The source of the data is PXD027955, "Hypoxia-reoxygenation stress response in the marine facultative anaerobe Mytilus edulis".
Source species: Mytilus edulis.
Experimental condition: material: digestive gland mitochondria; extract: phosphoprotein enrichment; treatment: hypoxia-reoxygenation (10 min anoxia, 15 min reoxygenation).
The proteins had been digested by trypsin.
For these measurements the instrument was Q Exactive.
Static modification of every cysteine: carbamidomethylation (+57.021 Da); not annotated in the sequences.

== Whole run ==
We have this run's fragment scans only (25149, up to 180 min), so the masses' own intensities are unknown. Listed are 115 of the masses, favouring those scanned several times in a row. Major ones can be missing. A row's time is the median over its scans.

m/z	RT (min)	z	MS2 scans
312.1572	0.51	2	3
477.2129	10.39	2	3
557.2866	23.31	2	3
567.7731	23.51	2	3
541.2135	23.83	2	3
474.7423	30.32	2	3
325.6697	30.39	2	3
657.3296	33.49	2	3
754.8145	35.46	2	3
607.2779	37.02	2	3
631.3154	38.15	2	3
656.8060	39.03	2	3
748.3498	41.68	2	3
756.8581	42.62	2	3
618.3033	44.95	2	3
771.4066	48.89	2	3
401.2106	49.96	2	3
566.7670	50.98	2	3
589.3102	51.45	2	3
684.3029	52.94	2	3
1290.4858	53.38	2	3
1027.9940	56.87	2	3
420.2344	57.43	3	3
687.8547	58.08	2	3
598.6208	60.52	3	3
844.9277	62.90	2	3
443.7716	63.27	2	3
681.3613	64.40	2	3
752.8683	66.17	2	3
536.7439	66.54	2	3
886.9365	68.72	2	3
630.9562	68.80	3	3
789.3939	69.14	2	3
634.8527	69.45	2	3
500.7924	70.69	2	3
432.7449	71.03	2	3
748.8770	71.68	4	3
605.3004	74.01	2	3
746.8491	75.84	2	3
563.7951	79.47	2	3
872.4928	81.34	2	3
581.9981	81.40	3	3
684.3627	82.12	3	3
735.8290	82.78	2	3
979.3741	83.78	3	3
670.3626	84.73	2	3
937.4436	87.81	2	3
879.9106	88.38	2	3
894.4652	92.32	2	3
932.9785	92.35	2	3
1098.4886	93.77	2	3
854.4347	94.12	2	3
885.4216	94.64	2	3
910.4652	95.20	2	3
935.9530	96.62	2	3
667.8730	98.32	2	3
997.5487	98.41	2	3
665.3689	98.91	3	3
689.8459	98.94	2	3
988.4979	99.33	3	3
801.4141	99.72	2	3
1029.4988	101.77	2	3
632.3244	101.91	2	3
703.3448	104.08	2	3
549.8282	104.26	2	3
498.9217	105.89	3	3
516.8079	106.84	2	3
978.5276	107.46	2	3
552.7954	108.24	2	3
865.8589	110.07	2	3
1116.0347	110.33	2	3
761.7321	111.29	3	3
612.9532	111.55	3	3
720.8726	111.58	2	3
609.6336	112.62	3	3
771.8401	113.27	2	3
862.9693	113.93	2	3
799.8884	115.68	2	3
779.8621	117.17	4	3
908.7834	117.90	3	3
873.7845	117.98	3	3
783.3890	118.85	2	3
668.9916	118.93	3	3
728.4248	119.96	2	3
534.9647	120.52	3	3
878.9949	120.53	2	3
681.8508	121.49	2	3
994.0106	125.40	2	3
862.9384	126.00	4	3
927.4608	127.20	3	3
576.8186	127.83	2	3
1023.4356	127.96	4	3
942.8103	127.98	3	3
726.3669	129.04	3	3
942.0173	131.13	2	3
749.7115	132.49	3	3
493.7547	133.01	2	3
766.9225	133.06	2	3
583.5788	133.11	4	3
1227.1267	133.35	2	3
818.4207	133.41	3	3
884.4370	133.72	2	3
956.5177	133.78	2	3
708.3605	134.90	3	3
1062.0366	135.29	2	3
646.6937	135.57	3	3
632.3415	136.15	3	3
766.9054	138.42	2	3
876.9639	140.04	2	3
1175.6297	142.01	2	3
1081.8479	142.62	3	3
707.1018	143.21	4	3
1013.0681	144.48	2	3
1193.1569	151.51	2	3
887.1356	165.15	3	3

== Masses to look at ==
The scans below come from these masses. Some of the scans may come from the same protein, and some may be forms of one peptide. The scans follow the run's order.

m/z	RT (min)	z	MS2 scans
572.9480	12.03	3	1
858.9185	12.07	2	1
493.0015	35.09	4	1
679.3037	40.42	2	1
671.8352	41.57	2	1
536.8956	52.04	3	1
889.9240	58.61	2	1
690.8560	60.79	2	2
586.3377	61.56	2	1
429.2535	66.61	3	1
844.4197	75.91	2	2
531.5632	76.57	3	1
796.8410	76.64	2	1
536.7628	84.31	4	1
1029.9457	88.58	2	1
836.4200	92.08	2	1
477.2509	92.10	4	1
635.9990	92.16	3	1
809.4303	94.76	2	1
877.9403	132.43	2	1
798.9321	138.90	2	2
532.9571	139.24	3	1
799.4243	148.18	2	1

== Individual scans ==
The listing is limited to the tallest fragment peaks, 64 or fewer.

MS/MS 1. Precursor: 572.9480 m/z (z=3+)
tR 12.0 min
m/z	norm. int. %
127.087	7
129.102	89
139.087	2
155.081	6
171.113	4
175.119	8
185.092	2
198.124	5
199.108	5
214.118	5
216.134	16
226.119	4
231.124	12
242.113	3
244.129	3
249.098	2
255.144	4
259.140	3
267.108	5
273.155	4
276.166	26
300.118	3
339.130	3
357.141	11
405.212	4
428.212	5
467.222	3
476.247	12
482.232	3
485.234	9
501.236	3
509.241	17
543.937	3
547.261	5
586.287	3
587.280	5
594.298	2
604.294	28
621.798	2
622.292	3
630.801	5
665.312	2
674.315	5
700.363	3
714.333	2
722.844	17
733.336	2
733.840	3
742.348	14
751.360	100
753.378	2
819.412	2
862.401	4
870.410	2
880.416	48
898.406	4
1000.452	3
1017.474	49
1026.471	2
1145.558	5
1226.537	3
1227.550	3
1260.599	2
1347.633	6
Peak assignments: y1 +R 175.119 | y2 +T 276.166 | y3 +E 405.212 | y4 +A 476.247 | y7 +EFQ 880.416 | y8 +H 1017.474 | y8++ 509.241 | y9 +K 1145.558 | y10 +D 1260.599 | y10++ 630.801 | y11 +S 1347.633 | y11++ 674.315 | y12++ +P 722.844 | y12+++ 482.232 | y13+++ +G 501.236 | y14+++ +K 543.937 | b2 +SK 216.134 | b3 +G 273.155 | b7 700.363 | y2-NH3 259.140 | y5-H2O 586.287 | y5-NH3 587.280 | y7-H2O 862.401 | y8-NH3 1000.452 | y10-H2O++ 621.798 | y10-NH3++ 622.292 | y11-H2O++ 665.312 | y12-NH3++ 714.333 | y13-H2O++ 742.348 | b2-H2O 198.124 | b2-NH3 199.108 | b3-H2O 255.144 | b8-H2O 819.412 | internal-GP-CO 127.087 | internal-GP 155.081 | internal-PS 185.092 | internal-GPS 242.113 | internal-DK 244.129 | internal-HE-H2O 249.098 | internal-HE 267.108 | internal-PSD 300.118 | internal-GPSD 357.141 | internal-PSDK 428.212
Putative peptide: SKGPSDKHEFQAETR
Estimated probability: 0.98
From: TRAP1 (MEDL_12079, A0A8S3QNR0)

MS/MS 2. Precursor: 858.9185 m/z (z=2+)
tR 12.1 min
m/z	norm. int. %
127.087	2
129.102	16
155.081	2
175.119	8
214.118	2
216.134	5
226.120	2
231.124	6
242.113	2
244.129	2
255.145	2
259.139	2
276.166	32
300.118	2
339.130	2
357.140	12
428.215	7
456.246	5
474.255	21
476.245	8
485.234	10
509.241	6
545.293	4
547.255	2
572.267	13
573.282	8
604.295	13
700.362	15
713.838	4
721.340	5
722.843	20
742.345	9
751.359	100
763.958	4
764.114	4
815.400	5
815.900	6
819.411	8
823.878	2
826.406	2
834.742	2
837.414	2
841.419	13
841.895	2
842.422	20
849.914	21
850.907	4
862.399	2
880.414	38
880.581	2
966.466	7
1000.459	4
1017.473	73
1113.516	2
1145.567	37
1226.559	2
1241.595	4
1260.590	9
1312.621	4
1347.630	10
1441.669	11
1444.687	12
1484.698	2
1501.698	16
Same neutral mass as scan 1, in a different charge state and at about the same time. The peaks in common include that scan's y4, y7, y8, y8++, y9, y10, y11 and y12++.
Peak assignments: y1 +R 175.119 | y2 +T 276.166 | y4 +AE 476.245 | y7 +EFQ 880.414 | y8 +H 1017.473 | y8++ 509.241 | y9 +K 1145.567 | y9++ 573.282 | y10 +D 1260.590 | y11 +S 1347.630 | y12 +P 1444.687 | y12++ 722.843 | y13 +G 1501.698 | y14++ +K 815.400 | b2 +SK 216.134 | b6 572.267 | b7 +K 700.362 | b8 +H 837.414 | b9 +E 966.466 | b11 +FQ 1241.595 | b12 +A 1312.621 | b13 +E 1441.669 | b13++ 721.340 | y2-NH3 259.139 | y7-H2O 862.399 | y8-NH3 1000.459 | y12-H2O++ 713.838 | y13-H2O++ 742.345 | b3-H2O 255.145 | b8-H2O 819.411 | p-H2O++ 849.914 | internal-GP-CO 127.087 | internal-GP 155.081 | internal-GPS 242.113 | internal-DK 244.129 | internal-PSD 300.118 | internal-GPSD 357.140 | internal-PSDK 428.215 | y14++ isotope 815.900
Putative peptide: SKGPSDKHEFQAETR
Estimated probability: 0.99
From: TRAP1 (MEDL_12079, A0A8S3QNR0)

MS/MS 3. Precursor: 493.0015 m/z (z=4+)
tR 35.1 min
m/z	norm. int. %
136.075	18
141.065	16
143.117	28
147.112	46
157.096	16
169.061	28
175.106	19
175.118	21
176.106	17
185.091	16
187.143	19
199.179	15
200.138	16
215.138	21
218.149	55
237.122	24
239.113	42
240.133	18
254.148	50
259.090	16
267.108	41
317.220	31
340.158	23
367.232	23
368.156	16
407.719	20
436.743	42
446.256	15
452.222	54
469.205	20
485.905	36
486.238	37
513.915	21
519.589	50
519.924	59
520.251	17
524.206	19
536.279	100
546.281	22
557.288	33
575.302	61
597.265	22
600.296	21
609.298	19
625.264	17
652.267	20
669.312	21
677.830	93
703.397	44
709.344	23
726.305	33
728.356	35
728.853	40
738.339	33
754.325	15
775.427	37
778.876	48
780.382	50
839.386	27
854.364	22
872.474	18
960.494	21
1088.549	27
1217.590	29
Peak assignments: y1 +K 147.112 | y2 +A 218.149 | y3 +V 317.220 | y4 +E 446.256 | y5 +E 575.302 | y6 +K 703.397 | y8 +EQ 960.494 | y9 +Q 1088.549 | y10 +E 1217.590 | y10++ 609.298 | y11++ +H 677.830 | y11+++ 452.222 | y12++ +T 728.356 | y12+++ 485.905 | y13++ +T 778.876 | y13+++ 519.589 | y14+++ +I 557.288 | y2-H2O 200.138 | y7-NH3++ 407.719 | y10-H2O++ 600.296 | y11-NH3++ 669.312 | b2-H2O 169.061 | internal-IT-CO 187.143 | internal-IT 215.138 | internal-TH 239.113 | internal-EE 259.090 | internal-HE 267.108 | internal-TTH 340.158 | internal-THE 368.156 | internal-TTHE 469.205 | internal-HEQE 524.206 | y12+++ isotope 486.238 | y13+++ isotope 519.924 | y12++ isotope 728.853
Putative peptide: EGIITTHEQEQKEEVAK
Estimated probability: 0.99
From: TRAP1 (MEDL_12079, A0A8S3QNR0)

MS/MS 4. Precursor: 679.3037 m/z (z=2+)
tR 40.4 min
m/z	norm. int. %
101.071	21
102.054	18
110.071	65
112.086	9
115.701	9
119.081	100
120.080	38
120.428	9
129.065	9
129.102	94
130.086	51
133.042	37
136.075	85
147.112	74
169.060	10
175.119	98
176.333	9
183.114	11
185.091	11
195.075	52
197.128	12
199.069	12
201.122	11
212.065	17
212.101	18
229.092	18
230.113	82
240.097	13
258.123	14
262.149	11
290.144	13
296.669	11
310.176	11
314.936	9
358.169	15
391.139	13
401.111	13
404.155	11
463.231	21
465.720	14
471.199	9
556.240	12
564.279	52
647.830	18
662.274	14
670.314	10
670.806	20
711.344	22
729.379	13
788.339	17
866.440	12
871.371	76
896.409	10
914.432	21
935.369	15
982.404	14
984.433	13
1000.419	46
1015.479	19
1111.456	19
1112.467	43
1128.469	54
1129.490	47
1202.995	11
Peak assignments: y1 +K 147.112 | y4 +CGV 463.231 | y5 +T 564.279 | y6 +F 711.344 | y7 +C 871.371 | y8 +E 1000.419 | y9 +Q 1128.469 | b2 +TQ 230.113 | b3 +Q 358.169 | y1-H2O 129.102 | y1-NH3 130.086 | y8-H2O 982.404 | y9-NH3 1111.456 | b2-H2O 212.101 | imm. Q 101.071 | imm. E 102.054 | imm. F 120.080 | imm. C(cam) 133.042
Putative peptide: TQQECFTCGVK
Estimated probability: 0.90
From: Ubiquitin carboxyl-terminal hydrolase (MEDL_67201, A0A8S3VL76)

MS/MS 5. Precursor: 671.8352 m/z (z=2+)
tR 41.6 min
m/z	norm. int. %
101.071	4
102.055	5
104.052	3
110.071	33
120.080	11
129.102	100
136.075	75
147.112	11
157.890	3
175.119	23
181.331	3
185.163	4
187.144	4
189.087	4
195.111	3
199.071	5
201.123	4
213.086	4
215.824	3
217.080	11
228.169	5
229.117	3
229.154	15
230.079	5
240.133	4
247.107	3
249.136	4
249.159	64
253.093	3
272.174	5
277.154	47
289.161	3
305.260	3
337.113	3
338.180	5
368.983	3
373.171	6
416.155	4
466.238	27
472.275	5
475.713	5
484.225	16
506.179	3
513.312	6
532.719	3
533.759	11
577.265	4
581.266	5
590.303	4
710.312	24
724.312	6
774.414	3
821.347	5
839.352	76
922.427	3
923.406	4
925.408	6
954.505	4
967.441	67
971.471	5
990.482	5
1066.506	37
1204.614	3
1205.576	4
Peak assignments: y1 +R 175.119 | y2 +Y 338.180 | y3 +Q 466.238 | y4 +D 581.266 | y5 +E 710.312 | y6 +E 839.352 | y7 +K 967.441 | y7++ 484.225 | y8 +V 1066.506 | y8++ 533.759 | y9++ +L 590.303 | b2 +YL 277.154 | y6-H2O 821.347 | y7-NH3++ 475.713 | a2 249.159 | internal-VK 228.169 | imm. Q 101.071 | imm. E 102.055 | imm. Y 136.075
Putative peptide: YLVKEEDQYR
Estimated probability: 0.99
From: DNA polymerase subunit gamma-1 (MEDL_34650, A0A8S3SMI3)

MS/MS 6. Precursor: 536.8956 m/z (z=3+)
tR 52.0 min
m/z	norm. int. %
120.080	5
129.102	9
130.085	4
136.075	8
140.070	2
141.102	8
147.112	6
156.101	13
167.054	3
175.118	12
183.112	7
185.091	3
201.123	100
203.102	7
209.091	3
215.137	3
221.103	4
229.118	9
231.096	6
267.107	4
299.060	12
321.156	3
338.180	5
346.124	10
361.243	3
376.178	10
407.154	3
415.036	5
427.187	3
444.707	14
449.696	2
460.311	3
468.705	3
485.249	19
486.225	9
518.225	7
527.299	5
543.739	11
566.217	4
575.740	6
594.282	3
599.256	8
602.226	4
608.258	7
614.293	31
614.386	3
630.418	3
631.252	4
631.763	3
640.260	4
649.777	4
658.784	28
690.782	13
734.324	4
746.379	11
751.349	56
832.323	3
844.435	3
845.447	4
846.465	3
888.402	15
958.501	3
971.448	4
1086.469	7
Peak assignments: y1 +R 175.118 | y2 +Y 338.180 | y3 +F 485.249 | y4 +E 614.293 | y5 +H 751.349 | y5++ 376.178 | y6 +H 888.402 | y6++ 444.707 | y7++ +M[Oxidation] 518.225 | y8++ +D 575.740 | y9++ +E 640.260 | y10++ +T 690.782 | b2 +DI 229.118 | y2-NH3 321.156 | y5-NH3 734.324 | y7-CH4SO 971.448 | y7-CH4SO++ 486.225 | y8-CH4SO 1086.469 | y8-CH4SO++ 543.739 | y9-CH4SO++ 608.258 | y9-H2O++ 631.252 | y10-CH4SO++ 658.784 | a2 201.123 | internal-TE-CO 203.102 | internal-IT 215.137 | internal-TE 231.096 | internal-HE 267.107 | internal-TED 346.124 | imm. F 120.080 | imm. Y 136.075
Putative peptide: DITEDM[Oxidation]HHEFYR
Estimated probability: 0.99
From: TRAP1 (MEDL_12079, A0A8S3QNR0)

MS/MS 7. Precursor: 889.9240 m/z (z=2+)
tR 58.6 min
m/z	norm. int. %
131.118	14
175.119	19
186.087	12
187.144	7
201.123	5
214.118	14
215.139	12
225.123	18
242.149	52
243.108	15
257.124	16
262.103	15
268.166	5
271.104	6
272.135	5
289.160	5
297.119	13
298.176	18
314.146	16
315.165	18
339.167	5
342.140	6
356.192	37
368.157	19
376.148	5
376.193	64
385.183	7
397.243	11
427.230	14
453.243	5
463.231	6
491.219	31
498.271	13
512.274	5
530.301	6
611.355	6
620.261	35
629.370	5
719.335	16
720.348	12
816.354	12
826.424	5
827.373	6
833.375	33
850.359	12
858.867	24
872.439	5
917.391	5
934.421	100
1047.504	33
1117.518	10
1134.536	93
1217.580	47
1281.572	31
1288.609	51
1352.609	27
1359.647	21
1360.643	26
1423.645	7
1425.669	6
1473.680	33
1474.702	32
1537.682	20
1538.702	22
Peak assignments: y1 +R 175.119 | y2 +N 289.160 | y3 +S 376.193 | y4 +D 491.219 | y5 +E 620.261 | y6 +V 719.335 | y7 +N 833.375 | y8 +T 934.421 | y9 +I 1047.504 | y10 +S 1134.536 | y11 +M[Oxidation] 1281.572 | y12 +A 1352.609 | y13 +A 1423.645 | y14 +N 1537.682 | b2 +IQ 242.149 | b3 +N 356.192 | b4 +A 427.230 | b5 +A 498.271 | b12 1288.609 | y2-NH3 272.135 | y7-NH3 816.354 | y8-NH3 917.391 | y10-NH3 1117.518 | y11-CH4SO 1217.580 | y13-CH4SO 1359.647 | y14-CH4SO 1473.680 | b2-NH3 225.123 | b3-NH3 339.167 | internal-NA 186.087 | internal-IT-CO 187.144 | internal-SI 201.123 | internal-NV 214.118 | internal-IT 215.139 | internal-QN 243.108 | internal-NAA 257.124 | internal-QNA 314.146 | internal-TNV 315.165 | internal-QNAA 385.183 | y13-CH4SO isotope 1360.643
Putative peptide: IQNAAM[Oxidation]SITNVEDSNR
Estimated probability: 0.99
From: STOM (MEDL_7765, A0A8S3QC09)

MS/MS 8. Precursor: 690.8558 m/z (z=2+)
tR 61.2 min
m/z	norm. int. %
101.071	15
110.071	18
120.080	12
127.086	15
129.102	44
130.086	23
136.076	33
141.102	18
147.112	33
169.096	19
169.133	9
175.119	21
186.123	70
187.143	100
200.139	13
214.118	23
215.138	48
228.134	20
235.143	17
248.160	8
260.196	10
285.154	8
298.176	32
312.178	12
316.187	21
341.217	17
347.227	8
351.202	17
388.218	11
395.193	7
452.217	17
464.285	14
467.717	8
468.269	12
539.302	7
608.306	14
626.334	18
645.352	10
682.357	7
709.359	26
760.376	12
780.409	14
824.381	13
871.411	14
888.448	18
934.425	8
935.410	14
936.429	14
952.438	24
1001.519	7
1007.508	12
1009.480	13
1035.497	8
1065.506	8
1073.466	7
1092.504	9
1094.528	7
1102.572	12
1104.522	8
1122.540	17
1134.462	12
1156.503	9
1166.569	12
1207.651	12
Peak assignments: y1 +K 147.112 | y2 +T 248.160 | y3 +M[Oxidation] 395.193 | y4 +G 452.217 | y6 +GV 608.306 | y7 +T 709.359 | y8 +D 824.381 | y9 +Q 952.438 | y11 +TI 1166.569 | b2 +TL 215.138 | b3 +T 316.187 | y1-H2O 129.102 | y1-NH3 130.086 | y4-CH4SO 388.218 | y7-CH4SO 645.352 | y9-H2O 934.425 | y9-NH3 935.410 | y9-H2O++ 467.717 | y10-CH4SO 1001.519 | y11-CH4SO 1102.572 | b3-H2O 298.176 | a2 187.143 | internal-GVG 214.118 | imm. Q 101.071
Putative peptide: TLTIQDTGVGM[Oxidation]TK
Estimated probability: 0.99
From: TRAP1 (MEDL_12079, A0A8S3QNR0)

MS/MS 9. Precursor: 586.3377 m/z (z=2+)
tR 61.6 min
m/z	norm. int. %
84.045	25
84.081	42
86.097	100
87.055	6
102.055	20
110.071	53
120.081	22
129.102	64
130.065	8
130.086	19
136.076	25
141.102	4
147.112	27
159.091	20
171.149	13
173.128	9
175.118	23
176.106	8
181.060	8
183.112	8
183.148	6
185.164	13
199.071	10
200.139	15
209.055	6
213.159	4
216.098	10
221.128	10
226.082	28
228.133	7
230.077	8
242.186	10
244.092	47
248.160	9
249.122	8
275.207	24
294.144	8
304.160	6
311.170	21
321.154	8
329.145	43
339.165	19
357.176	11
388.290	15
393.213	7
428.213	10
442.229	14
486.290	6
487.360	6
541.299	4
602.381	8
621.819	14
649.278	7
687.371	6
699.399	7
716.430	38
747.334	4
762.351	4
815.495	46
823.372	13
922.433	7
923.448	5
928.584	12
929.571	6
Peak assignments: y1 +K 147.112 | y2 +K 275.207 | y3 +I 388.290 | y4 +V 487.360 | y5 +D 602.381 | y6 +N 716.430 | y7 +V 815.495 | y8 +I 928.584 | b2 +EN 244.092 | b3 +I 357.176 | y1-H2O 129.102 | y1-NH3 130.086 | y6-NH3 699.399 | b2-H2O 226.082 | b3-H2O 339.165 | a1 102.055 | a2 216.098 | internal-IV-CO 185.164 | internal-NI-CO 200.139 | internal-IV 213.159 | internal-NI 228.133 | internal-ND 230.077 | internal-IK 242.186 | internal-VND 329.145 | internal-VNDV 428.213 | internal-IVND 442.229 | imm. E-H2O 84.045 | imm. K-NH3 84.081 | imm. L/I 86.097 | imm. N 87.055
Putative peptide: ENIVNDVIKK
Estimated probability: 0.99
From: TRAP1 (MEDL_12079, A0A8S3QNR0)

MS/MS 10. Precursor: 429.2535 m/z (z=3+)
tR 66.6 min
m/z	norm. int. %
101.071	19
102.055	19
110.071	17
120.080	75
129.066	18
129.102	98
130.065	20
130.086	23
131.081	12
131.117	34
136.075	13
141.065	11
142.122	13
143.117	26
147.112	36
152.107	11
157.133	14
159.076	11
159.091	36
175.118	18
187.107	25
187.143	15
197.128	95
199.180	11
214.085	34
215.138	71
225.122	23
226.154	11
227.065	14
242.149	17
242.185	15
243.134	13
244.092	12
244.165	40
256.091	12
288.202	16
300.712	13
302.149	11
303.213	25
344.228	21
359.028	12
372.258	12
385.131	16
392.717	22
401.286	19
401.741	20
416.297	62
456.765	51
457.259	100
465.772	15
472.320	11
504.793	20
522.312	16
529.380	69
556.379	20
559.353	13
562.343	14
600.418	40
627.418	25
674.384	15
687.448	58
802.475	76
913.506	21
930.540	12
Peak assignments: y1 +K 147.112 | y2 +R 303.213 | y3 +I 416.297 | y4 +L 529.380 | y5 +A 600.418 | y5++ 300.712 | y6 +S 687.448 | y6++ 344.228 | y7 +D 802.475 | y7++ 401.741 | y8 +Q 930.540 | y8++ 465.772 | y9++ +L 522.312 | b2 +EL 243.134 | y1-H2O 129.102 | y1-NH3 130.086 | y8-NH3 913.506 | y8-H2O++ 456.765 | y8-NH3++ 457.259 | b2-H2O 225.122 | a1 102.055 | a2 215.138 | internal-SA-CO 131.081 | internal-SA-H2O 141.065 | internal-SA 159.076 | internal-LQ 242.149 | internal-QD 244.092 | imm. Q 101.071
Putative peptide: ELLQDSALIRK
Estimated probability: 0.99
From: TRAP1 (MEDL_12079, A0A8S3QNR0)

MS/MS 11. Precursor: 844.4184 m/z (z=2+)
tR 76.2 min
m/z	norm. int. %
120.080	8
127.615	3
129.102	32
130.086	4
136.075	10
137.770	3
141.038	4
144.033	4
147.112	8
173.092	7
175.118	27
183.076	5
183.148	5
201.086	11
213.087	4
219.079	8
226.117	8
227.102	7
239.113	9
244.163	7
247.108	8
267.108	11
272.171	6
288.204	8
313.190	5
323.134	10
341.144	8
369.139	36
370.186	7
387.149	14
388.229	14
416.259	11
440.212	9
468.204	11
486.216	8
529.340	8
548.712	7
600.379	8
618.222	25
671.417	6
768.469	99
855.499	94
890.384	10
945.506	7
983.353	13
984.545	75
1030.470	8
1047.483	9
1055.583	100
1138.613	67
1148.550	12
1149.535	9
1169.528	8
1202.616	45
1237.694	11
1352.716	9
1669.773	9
Peak assignments: y1 +R 175.118 | y2 +L 288.204 | y3 +Q 416.259 | y4 +I 529.340 | y5 +A 600.379 | y6 +A 671.417 | y7 +P 768.469 | y8 +S 855.499 | y9 +E 984.545 | y10 +A 1055.583 | y11 +M[Oxidation] 1202.616 | b2 +EA 201.086 | b4 +AD 387.149 | b5 +V 486.216 | y11-CH4SO 1138.613 | y13-CH4SO 1352.716 | b2-H2O 183.076 | b4-H2O 369.139 | b5-H2O 468.204 | a2 173.092 | internal-M[Oxidation]A 219.079 | internal-VM[Oxidation] 247.108
Putative peptide: EAADVM[Oxidation]AESPAAIQLR
Estimated probability: 0.99
From: STOM (MEDL_7765, A0A8S3QC09)

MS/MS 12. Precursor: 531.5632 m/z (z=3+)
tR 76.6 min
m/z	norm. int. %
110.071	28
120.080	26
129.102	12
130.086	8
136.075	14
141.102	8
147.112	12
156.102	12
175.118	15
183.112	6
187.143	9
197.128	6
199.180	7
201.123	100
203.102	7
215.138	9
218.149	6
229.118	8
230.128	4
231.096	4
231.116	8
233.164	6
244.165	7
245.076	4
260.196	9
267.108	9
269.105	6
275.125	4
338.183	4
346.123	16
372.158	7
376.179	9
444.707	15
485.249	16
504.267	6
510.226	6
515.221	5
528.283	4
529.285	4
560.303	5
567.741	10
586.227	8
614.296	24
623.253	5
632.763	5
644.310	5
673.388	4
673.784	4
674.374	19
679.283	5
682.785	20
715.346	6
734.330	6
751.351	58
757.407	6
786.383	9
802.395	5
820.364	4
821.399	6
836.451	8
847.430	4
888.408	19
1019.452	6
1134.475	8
Relative to scan 6, the neutral mass is about 16.00 Da lighter. The peaks in common include scan 6's y1, y2, y3, y4, y5, y5++, y6 and y6++. Moved by the same mass, divided by the ion's charge: that scan's y7++ to 510.226, y8++ to 567.741, y10++ to 682.785.
Peak assignments: y1 +R 175.118 | y2 +Y 338.183 | y3 +F 485.249 | y4 +E 614.296 | y5 +H 751.351 | y5++ 376.179 | y6 +H 888.408 | y6++ 444.707 | y7 +M 1019.452 | y7++ 510.226 | y8 +D 1134.475 | y8++ 567.741 | y10++ +TE 682.785 | b2 +DI 229.118 | y5-NH3 734.330 | y9-H2O++ 623.253 | y10-H2O++ 673.784 | a2 201.123 | internal-IT-CO 187.143 | internal-IT-H2O 197.128 | internal-TE-CO 203.102 | internal-IT 215.138 | internal-TE 231.096 | internal-ED 245.076 | internal-HE 267.108 | internal-MH 269.105 | internal-HH 275.125 | internal-TED 346.123 | imm. H 110.071 | imm. F 120.080 | imm. Y 136.075
Putative peptide: DITEDMHHEFYR
Estimated probability: 0.99
From: TRAP1 (MEDL_12079, A0A8S3QNR0)

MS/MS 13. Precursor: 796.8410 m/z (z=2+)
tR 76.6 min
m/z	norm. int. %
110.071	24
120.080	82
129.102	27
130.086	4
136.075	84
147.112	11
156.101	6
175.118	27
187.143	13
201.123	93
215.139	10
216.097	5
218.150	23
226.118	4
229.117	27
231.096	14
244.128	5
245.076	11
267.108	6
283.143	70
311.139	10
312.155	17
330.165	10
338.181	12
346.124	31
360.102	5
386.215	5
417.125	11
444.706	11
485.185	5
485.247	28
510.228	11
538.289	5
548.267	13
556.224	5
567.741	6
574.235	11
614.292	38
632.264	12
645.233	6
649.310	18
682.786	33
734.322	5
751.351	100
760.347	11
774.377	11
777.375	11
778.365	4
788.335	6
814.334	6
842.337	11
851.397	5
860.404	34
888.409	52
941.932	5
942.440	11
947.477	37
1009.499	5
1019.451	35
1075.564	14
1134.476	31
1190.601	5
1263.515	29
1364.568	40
Same neutral mass as scan 12, in a different charge state and at about the same time. The peaks in common include scan 12's y5, y6, y6++, y7, y7++, y8, y8++ and y10++.
Peak assignments: y1 +R 175.118 | y2 +Y 338.181 | y3 +F 485.247 | y4 +E 614.292 | y5 +H 751.351 | y6 +H 888.409 | y6++ 444.706 | y7 +M 1019.451 | y7++ 510.228 | y8 +D 1134.476 | y8++ 567.741 | y9 +E 1263.515 | y9++ 632.264 | y10 +T 1364.568 | y10++ 682.786 | b2 +DI 229.117 | b3 +T 330.165 | b5 +ED 574.235 | b7 +MH 842.337 | y5-NH3 734.322 | b3-H2O 312.155 | b5-H2O 556.224 | a2 201.123 | a7 814.334 | p-NH3++ 788.335 | internal-IT-CO 187.143 | internal-IT 215.139 | internal-TE 231.096 | internal-ED 245.076 | internal-HE 267.108 | internal-FY-CO 283.143 | internal-FY 311.139 | internal-TED 346.124 | imm. H 110.071 | imm. F 120.080 | imm. Y 136.075
Putative peptide: DITEDMHHEFYR
Estimated probability: 0.99
From: TRAP1 (MEDL_12079, A0A8S3QNR0)

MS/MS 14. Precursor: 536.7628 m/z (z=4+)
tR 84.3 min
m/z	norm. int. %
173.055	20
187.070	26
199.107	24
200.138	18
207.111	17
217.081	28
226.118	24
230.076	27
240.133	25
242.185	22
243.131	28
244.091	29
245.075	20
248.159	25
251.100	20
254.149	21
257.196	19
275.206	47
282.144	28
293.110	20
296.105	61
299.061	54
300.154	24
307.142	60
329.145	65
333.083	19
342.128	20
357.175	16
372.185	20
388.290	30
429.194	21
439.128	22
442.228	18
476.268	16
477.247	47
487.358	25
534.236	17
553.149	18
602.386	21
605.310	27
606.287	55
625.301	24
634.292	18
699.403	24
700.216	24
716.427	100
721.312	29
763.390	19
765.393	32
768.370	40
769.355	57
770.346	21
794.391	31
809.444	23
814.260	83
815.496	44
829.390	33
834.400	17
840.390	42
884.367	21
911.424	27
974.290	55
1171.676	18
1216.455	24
Against scan 9, the neutral mass is about 972.36 Da heavier. Shared peaks include that scan's y2, y3, y4, y5, y6 and y7. Moved by the same mass: that scan's b2 to 1216.455 (b10 here).
Peak assignments: y2 +KK 275.206 | y3 +I 388.290 | y4 +V 487.358 | y5 +D 602.386 | y6 +N 716.427 | y7 +V 815.496 | b2 +GD 173.055 | b3 +C 333.083 | b10 1216.455 | y2-H2O 257.196 | y6-NH3 699.403
Putative peptide: GDCYDYAKENIVNDVIKK
Estimated probability: 0.99
From: TRAP1 (MEDL_12079, A0A8S3QNR0)

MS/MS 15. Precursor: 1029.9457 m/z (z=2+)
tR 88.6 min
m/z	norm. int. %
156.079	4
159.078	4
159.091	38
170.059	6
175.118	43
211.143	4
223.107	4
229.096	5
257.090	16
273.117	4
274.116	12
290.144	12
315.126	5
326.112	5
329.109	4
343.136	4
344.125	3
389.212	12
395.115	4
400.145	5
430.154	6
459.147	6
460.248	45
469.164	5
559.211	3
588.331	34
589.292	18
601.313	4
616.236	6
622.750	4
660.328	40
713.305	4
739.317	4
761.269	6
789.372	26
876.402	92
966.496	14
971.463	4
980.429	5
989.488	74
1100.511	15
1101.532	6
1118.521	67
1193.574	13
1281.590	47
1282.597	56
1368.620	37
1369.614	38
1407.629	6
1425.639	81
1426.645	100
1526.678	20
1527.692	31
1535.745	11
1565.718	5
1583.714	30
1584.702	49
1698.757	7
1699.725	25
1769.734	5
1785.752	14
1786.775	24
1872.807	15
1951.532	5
Peak assignments: y1 +R 175.118 | y2 +D 290.144 | y3 +V 389.212 | y4 +A 460.248 | y5 +E 589.292 | y6 +A 660.328 | y7 +E 789.372 | y8 +S 876.402 | y9 +L 989.488 | y10 +E 1118.521 | y11 +Y 1281.590 | y12 +S 1368.620 | y13 +G 1425.639 | y14 +T 1526.678 | y15 +G 1583.714 | y16 +D 1698.757 | y17 +S 1785.752 | y18 +S 1872.807 | b2 +WS 274.116 | b17 1769.734 | y2-NH3 273.117 | y9-H2O 971.463 | y10-H2O 1100.511 | y13-H2O 1407.629 | y15-H2O 1565.718 | b3-H2O 343.136 | b6-H2O 616.236 | imm. W 159.091 | y11 isotope 1282.597 | y12 isotope 1369.614 | y13 isotope 1426.645 | y14 isotope 1527.692
Putative peptide: WSSDGTGSYELSEAEAVDR
Estimated probability: 0.99
From: TRAP1 (MEDL_12079, A0A8S3QNR0)

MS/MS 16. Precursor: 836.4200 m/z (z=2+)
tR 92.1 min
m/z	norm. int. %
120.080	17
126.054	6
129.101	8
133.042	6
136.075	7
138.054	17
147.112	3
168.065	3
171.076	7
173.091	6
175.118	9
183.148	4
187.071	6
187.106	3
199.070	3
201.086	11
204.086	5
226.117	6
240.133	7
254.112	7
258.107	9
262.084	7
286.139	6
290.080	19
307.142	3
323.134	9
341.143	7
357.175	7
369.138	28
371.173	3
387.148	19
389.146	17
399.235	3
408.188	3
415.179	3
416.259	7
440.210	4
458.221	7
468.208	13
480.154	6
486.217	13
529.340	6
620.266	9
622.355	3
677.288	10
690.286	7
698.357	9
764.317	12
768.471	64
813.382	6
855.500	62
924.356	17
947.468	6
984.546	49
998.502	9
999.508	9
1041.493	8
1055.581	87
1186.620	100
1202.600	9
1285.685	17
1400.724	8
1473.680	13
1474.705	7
Relative to scan 11, the neutral mass is about 16.00 Da lighter. The peaks in common include that scan's b5, y1, y3, y4, y7, y8, y9 and y10. Shifted by that mass: that scan's y11 to 1186.620.
Peak assignments: y1 +R 175.118 | y3 +QL 416.259 | y4 +I 529.340 | y7 +PAA 768.471 | y8 +S 855.500 | y9 +E 984.546 | y10 +A 1055.581 | y11 +M 1186.620 | y12 +V 1285.685 | y13 +D 1400.724 | b2 +EA 201.086 | b4 +AD 387.148 | b5 +V 486.217 | y3-NH3 399.235 | b3-H2O 254.112 | b4-H2O 369.138 | b5-H2O 468.208 | a2 173.091 | a5 458.221 | internal-AD 187.071 | internal-PAA 240.133 | internal-AAD 258.107 | internal-ADV 286.139 | internal-AADV 357.175
Putative peptide: EAADVMAESPAAIQLR
Estimated probability: 0.99
From: STOM (MEDL_7765, A0A8S3QC09)

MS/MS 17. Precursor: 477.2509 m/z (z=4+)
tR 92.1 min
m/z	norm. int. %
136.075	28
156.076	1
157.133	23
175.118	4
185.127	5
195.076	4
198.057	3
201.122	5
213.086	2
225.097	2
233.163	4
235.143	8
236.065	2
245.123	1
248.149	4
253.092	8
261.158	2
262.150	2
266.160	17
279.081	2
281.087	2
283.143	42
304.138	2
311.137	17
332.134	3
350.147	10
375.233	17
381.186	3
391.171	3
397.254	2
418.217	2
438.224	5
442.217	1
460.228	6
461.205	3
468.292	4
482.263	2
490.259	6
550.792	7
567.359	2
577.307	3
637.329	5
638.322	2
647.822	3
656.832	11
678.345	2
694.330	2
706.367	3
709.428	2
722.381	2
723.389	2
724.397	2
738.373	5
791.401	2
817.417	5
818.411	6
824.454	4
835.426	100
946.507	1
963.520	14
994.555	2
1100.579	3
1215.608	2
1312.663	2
Peak assignments: y1 +R 175.118 | y2 +S 262.150 | y3 +L 375.233 | y4 +D 490.259 | y5 +F 637.329 | y6 +T 738.373 | y7 +P 835.426 | y7++ 418.217 | y8 +K 963.520 | y8++ 482.263 | y9 +H 1100.579 | y9++ 550.792 | y10 +D 1215.608 | y11 +P 1312.663 | y11++ 656.832 | y11+++ 438.224 | y12++ +V 706.367 | b2 +AL 185.127 | y2-NH3 245.123 | y7-H2O 817.417 | y11-H2O++ 647.822 | a2 157.133 | internal-LS 201.122 | internal-PD 213.086 | internal-DH-CO 225.097 | internal-LF-CO 233.163 | internal-DH 253.092 | internal-LF 261.158 | internal-HK 266.160 | internal-FY-CO 283.143 | internal-FY 311.137 | internal-PDH 350.147 | internal-DHK 381.186 | imm. Y 136.075
Putative peptide: ALFYVPDHKPTFDLSR
Estimated probability: 0.99
From: TRAP1 (MEDL_12079, A0A8S3QNR0)

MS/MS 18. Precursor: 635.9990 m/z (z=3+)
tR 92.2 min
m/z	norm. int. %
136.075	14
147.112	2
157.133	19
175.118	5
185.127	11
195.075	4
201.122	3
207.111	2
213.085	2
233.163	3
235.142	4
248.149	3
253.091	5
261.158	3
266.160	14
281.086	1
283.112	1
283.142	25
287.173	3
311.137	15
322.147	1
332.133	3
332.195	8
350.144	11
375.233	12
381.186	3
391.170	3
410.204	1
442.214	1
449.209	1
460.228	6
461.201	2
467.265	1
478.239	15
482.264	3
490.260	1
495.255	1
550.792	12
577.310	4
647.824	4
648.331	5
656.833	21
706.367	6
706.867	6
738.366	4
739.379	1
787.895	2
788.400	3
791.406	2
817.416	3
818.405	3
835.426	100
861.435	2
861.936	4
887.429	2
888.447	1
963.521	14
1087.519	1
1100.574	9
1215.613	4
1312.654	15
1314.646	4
Same neutral mass as scan 17, at another charge and at about the same time. Recurring here: scan 17's y8, y8++, y9, y9++, y10, y11, y11++ and y12++.
Peak assignments: y1 +R 175.118 | y3 +LS 375.233 | y4 +D 490.260 | y7 +PTF 835.426 | y8 +K 963.521 | y8++ 482.264 | y9 +H 1100.574 | y9++ 550.792 | y10 +D 1215.613 | y11 +P 1312.654 | y11++ 656.833 | y12++ +V 706.367 | y13++ +Y 787.895 | y14++ +F 861.435 | b2 +AL 185.127 | b3 +F 332.195 | b4 +Y 495.255 | y7-H2O 817.416 | y7-NH3 818.405 | y11-H2O++ 647.824 | b7-H2O 788.400 | a2 157.133 | a4 467.265 | internal-LS 201.122 | internal-PD 213.085 | internal-LF-CO 233.163 | internal-DH 253.091 | internal-LF 261.158 | internal-HK 266.160 | internal-FY-CO 283.142 | internal-FY 311.137 | internal-PDH 350.144 | internal-DHK 381.186 | internal-FYV 410.204 | internal-VPDH 449.209 | internal-PTFD 461.201 | internal-PDHK 478.239 | imm. Y 136.075 | y11-H2O++ isotope 648.331 | y12++ isotope 706.867
Putative peptide: ALFYVPDHKPTFDLSR
Estimated probability: 0.99
From: TRAP1 (MEDL_12079, A0A8S3QNR0)

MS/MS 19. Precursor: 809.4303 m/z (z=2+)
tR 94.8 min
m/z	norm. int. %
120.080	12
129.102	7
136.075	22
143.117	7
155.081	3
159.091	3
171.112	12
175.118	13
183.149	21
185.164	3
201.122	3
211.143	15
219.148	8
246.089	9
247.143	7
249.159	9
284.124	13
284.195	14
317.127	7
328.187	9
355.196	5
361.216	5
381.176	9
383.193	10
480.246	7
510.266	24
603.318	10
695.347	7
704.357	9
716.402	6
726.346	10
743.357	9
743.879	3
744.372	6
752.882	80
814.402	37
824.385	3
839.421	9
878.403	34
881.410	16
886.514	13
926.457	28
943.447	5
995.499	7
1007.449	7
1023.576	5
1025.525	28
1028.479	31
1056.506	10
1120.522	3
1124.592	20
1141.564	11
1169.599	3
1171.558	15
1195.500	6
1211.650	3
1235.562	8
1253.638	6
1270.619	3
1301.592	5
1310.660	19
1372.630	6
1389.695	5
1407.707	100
Peak assignments: y1 +R 175.118 | y4 +YAT 510.266 | y6 +TD 726.346 | y7 +L 839.421 | y8 +S 926.457 | y9 +V 1025.525 | y10 +V 1124.592 | y11 +E 1253.638 | y12 +G 1310.660 | y13 +P 1407.707 | y13++ 704.357 | y14++ +P 752.882 | b2 +LP 211.143 | y13-H2O 1389.695 | y13-H2O++ 695.347 | y14-H2O++ 743.879 | y14-NH3++ 744.372 | a2 183.149 | internal-PG 155.081 | internal-SL 201.122 | internal-PGE 284.124 | internal-EVV 328.187 | internal-PPGE 381.176 | internal-PGEV 383.193 | internal-PPGEV 480.246 | imm. Y 136.075
Putative peptide: LPPGEVVSLTDYATR
Estimated probability: 0.99
From: TRAP1 (MEDL_12079, A0A8S3QNR0)

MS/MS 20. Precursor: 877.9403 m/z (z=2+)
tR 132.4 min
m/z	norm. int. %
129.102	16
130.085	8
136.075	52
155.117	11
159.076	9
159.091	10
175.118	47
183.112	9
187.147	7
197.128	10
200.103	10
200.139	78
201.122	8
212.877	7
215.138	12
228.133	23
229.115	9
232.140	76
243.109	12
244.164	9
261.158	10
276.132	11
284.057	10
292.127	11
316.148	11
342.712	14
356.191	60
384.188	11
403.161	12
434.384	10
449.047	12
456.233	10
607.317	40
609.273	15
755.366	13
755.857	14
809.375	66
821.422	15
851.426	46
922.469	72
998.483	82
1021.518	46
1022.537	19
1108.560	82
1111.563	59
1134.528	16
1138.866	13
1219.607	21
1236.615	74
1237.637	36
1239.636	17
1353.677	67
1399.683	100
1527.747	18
Peak assignments: y1 +R 175.118 | y2 +G 232.140 | y5 +IFD 607.317 | y7 +SD 809.375 | y9 +VI 1021.518 | y10 +S 1108.560 | y11 +Q 1236.615 | y12 +Y 1399.683 | y13 +Q 1527.747 | b2 +NI 228.133 | b3 +Q 356.191 | y13-H2O++ 755.366 | y13-NH3++ 755.857 | a2 200.139 | internal-IS-H2O 183.112 | internal-IS 201.122 | internal-DI 229.115 | internal-IF 261.158 | internal-QY 292.127 | internal-ISD 316.148 | imm. Y 136.075
Putative peptide: NIQYQSVISDIFDGR
Estimated probability: 0.99
From: Ubiquitin carboxyl-terminal hydrolase (MEDL_67201, A0A8S3VL76)

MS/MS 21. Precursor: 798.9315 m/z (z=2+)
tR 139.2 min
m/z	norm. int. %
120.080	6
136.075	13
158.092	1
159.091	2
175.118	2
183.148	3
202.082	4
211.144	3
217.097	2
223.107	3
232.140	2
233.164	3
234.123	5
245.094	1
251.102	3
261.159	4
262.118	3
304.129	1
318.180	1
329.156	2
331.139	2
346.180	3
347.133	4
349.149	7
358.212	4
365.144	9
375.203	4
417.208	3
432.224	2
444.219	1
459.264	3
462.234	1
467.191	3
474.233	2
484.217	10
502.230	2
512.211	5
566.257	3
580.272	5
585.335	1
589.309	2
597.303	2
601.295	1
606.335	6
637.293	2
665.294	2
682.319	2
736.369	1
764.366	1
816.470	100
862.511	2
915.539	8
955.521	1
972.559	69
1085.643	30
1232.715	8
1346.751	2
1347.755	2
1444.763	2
Peak assignments: y1 +R 175.118 | y2 +G 232.140 | y3 +N 346.180 | y4 +L 459.264 | y5 +F 606.335 | y7 +PI 816.470 | y8 +V 915.539 | y9 +G 972.559 | y10 +L 1085.643 | y11 +F 1232.715 | y12 +N 1346.751 | b2 +YS 251.102 | b3 +N 365.144 | b4 +F 512.211 | b6 +LG 682.319 | y1-NH3 158.092 | y3-NH3 329.156 | y5-NH3 589.309 | b3-H2O 347.133 | b6-NH3 665.294 | b7-NH3 764.366 | a2 223.107 | a4 484.217 | internal-PI-CO 183.148 | internal-SN 202.082 | internal-PI 211.144 | internal-FL-CO 233.164 | internal-NF-CO 234.123 | internal-FL 261.159 | internal-NF 262.118 | internal-FLG 318.180 | internal-SNF-H2O 331.139 | internal-SNF 349.149 | internal-PIF 358.212 | internal-NFL 375.203 | internal-NFLG 432.224 | internal-SNFL 462.234 | internal-PIFLN 585.335 | imm. F 120.080 | imm. Y 136.075 | y12 isotope 1347.755
Putative peptide: YSNFLGVPIFLNGR
Estimated probability: 0.99
From: TRAP1 (MEDL_12079, A0A8S3QNR0)

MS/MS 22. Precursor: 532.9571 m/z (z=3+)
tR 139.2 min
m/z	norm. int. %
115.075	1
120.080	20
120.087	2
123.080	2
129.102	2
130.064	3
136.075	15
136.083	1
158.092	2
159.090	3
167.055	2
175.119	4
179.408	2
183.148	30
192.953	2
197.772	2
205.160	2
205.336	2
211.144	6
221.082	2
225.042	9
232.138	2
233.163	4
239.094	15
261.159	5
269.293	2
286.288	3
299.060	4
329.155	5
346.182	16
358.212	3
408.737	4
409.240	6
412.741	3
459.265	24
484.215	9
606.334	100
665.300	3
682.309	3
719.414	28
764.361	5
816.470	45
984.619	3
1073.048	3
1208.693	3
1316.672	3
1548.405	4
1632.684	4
The same neutral mass as scan 21, at another charge and at about the same time. Shared peaks include scan 21's b6, y1, y2, y3, y4, y5 and y7.
Peak assignments: y1 +R 175.119 | y2 +G 232.138 | y3 +N 346.182 | y4 +L 459.265 | y5 +F 606.334 | y6 +I 719.414 | y7 +P 816.470 | y7++ 408.737 | b6 682.309 | y1-NH3 158.092 | y3-NH3 329.155 | b6-NH3 665.300 | b7-NH3 764.361 | internal-PI-CO 183.148 | internal-PI 211.144 | internal-FL-CO 233.163 | internal-FL 261.159 | internal-PIF 358.212 | imm. F 120.080 | imm. Y 136.075
Putative peptide: YSNFLGVPIFLNGR
Estimated probability: 0.99
From: TRAP1 (MEDL_12079, A0A8S3QNR0)

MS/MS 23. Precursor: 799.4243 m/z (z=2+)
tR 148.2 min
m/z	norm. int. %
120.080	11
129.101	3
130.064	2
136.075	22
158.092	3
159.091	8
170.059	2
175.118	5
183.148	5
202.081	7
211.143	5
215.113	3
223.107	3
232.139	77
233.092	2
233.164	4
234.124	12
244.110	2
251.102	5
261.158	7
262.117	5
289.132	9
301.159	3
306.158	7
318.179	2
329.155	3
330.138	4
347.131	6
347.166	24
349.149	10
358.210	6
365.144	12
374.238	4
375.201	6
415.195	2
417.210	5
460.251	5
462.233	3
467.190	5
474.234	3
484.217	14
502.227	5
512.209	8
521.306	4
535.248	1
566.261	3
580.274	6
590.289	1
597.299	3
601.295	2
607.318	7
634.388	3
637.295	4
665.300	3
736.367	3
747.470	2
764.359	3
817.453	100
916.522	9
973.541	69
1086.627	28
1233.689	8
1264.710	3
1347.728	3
Against scan 22, the neutral mass is about 0.98 Da heavier. Shared peaks include scan 22's y1 and y2. Moved by the same mass: that scan's y3 to 347.166, y4 to 460.251, y5 to 607.318, y7 to 817.453.
Peak assignments: y1 +R 175.118 | y2 +G 232.139 | y3 +N[Deamidated] 347.166 | y4 +L 460.251 | y5 +F 607.318 | y7 +PI 817.453 | y8 +V 916.522 | y9 +G 973.541 | y10 +L 1086.627 | y11 +F 1233.689 | y12 +N 1347.728 | b2 +YS 251.102 | b3 +N 365.144 | b4 +F 512.209 | y1-NH3 158.092 | y2-NH3 215.113 | y3-H2O 329.155 | y3-NH3 330.138 | y5-NH3 590.289 | b2-H2O 233.092 | b3-H2O 347.131 | b7-NH3 764.359 | a2 223.107 | a4 484.217 | internal-PI-CO 183.148 | internal-SN 202.081 | internal-PI 211.143 | internal-FL-CO 233.164 | internal-NF-CO 234.124 | internal-FL 261.158 | internal-NF 262.117 | internal-FLG 318.179 | internal-SNF 349.149 | internal-PIF 358.210 | internal-NFL 375.201 | internal-SNFL 462.233 | imm. F 120.080 | imm. Y 136.075
Putative peptide: YSNFLGVPIFLN[Deamidated]GR
Estimated probability: 0.99
From: TRAP1 (MEDL_12079, A0A8S3QNR0)

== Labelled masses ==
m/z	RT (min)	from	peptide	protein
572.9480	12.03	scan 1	SKGPSDKHEFQAETR	TRAP1 (A0A8S3QNR0)
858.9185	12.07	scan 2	SKGPSDKHEFQAETR	TRAP1 (A0A8S3QNR0)
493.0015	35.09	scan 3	EGIITTHEQEQKEEVAK	TRAP1 (A0A8S3QNR0)
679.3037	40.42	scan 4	TQQECFTCGVK	Ubiquitin carboxyl-terminal hydrolase (A0A8S3VL76)
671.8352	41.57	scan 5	YLVKEEDQYR	DNA polymerase subunit gamma-1 (A0A8S3SMI3)
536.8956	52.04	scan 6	DITEDM[Oxidation]HHEFYR	TRAP1 (A0A8S3QNR0)
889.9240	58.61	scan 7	IQNAAM[Oxidation]SITNVEDSNR	STOM (A0A8S3QC09)
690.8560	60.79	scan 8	TLTIQDTGVGM[Oxidation]TK	TRAP1 (A0A8S3QNR0)
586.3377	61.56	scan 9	ENIVNDVIKK	TRAP1 (A0A8S3QNR0)
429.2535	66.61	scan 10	ELLQDSALIRK	TRAP1 (A0A8S3QNR0)
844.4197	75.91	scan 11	EAADVM[Oxidation]AESPAAIQLR	STOM (A0A8S3QC09)
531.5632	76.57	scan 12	DITEDMHHEFYR	TRAP1 (A0A8S3QNR0)
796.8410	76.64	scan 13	DITEDMHHEFYR	TRAP1 (A0A8S3QNR0)
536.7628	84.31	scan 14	GDCYDYAKENIVNDVIKK	TRAP1 (A0A8S3QNR0)
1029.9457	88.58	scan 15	WSSDGTGSYELSEAEAVDR	TRAP1 (A0A8S3QNR0)
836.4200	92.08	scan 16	EAADVMAESPAAIQLR	STOM (A0A8S3QC09)
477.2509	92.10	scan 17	ALFYVPDHKPTFDLSR	TRAP1 (A0A8S3QNR0)
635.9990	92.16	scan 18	ALFYVPDHKPTFDLSR	TRAP1 (A0A8S3QNR0)
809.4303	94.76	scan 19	LPPGEVVSLTDYATR	TRAP1 (A0A8S3QNR0)
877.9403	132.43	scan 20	NIQYQSVISDIFDGR	Ubiquitin carboxyl-terminal hydrolase (A0A8S3VL76)
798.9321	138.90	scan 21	YSNFLGVPIFLNGR	TRAP1 (A0A8S3QNR0)
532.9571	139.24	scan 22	YSNFLGVPIFLNGR	TRAP1 (A0A8S3QNR0)
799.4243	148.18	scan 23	YSNFLGVPIFLN[Deamidated]GR	TRAP1 (A0A8S3QNR0)

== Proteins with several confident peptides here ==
- Scans 1, 2, 3, 6, 8, 9, 10, 12, 13, 14, 15, 17, 18, 19, 21, 22 and 23: 11 peptides of TRAP1 (MEDL_12079, A0A8S3QNR0). These scans cover residues 98-112, 173-185, 252-270, 280-311, 326-337, 362-377, 423-433, 470-486 and 495-509 of its 733 residues.
- Scans 4 and 20: 2 peptides of Ubiquitin carboxyl-terminal hydrolase (MEDL_67201, A0A8S3VL76). These scans cover residues 24-34 and 423-437 of its 927 residues.
- Scans 7, 11 and 16: 2 peptides of STOM (MEDL_7765, A0A8S3QC09). These scans cover residues 372-387 and 482-497 of its 540 residues.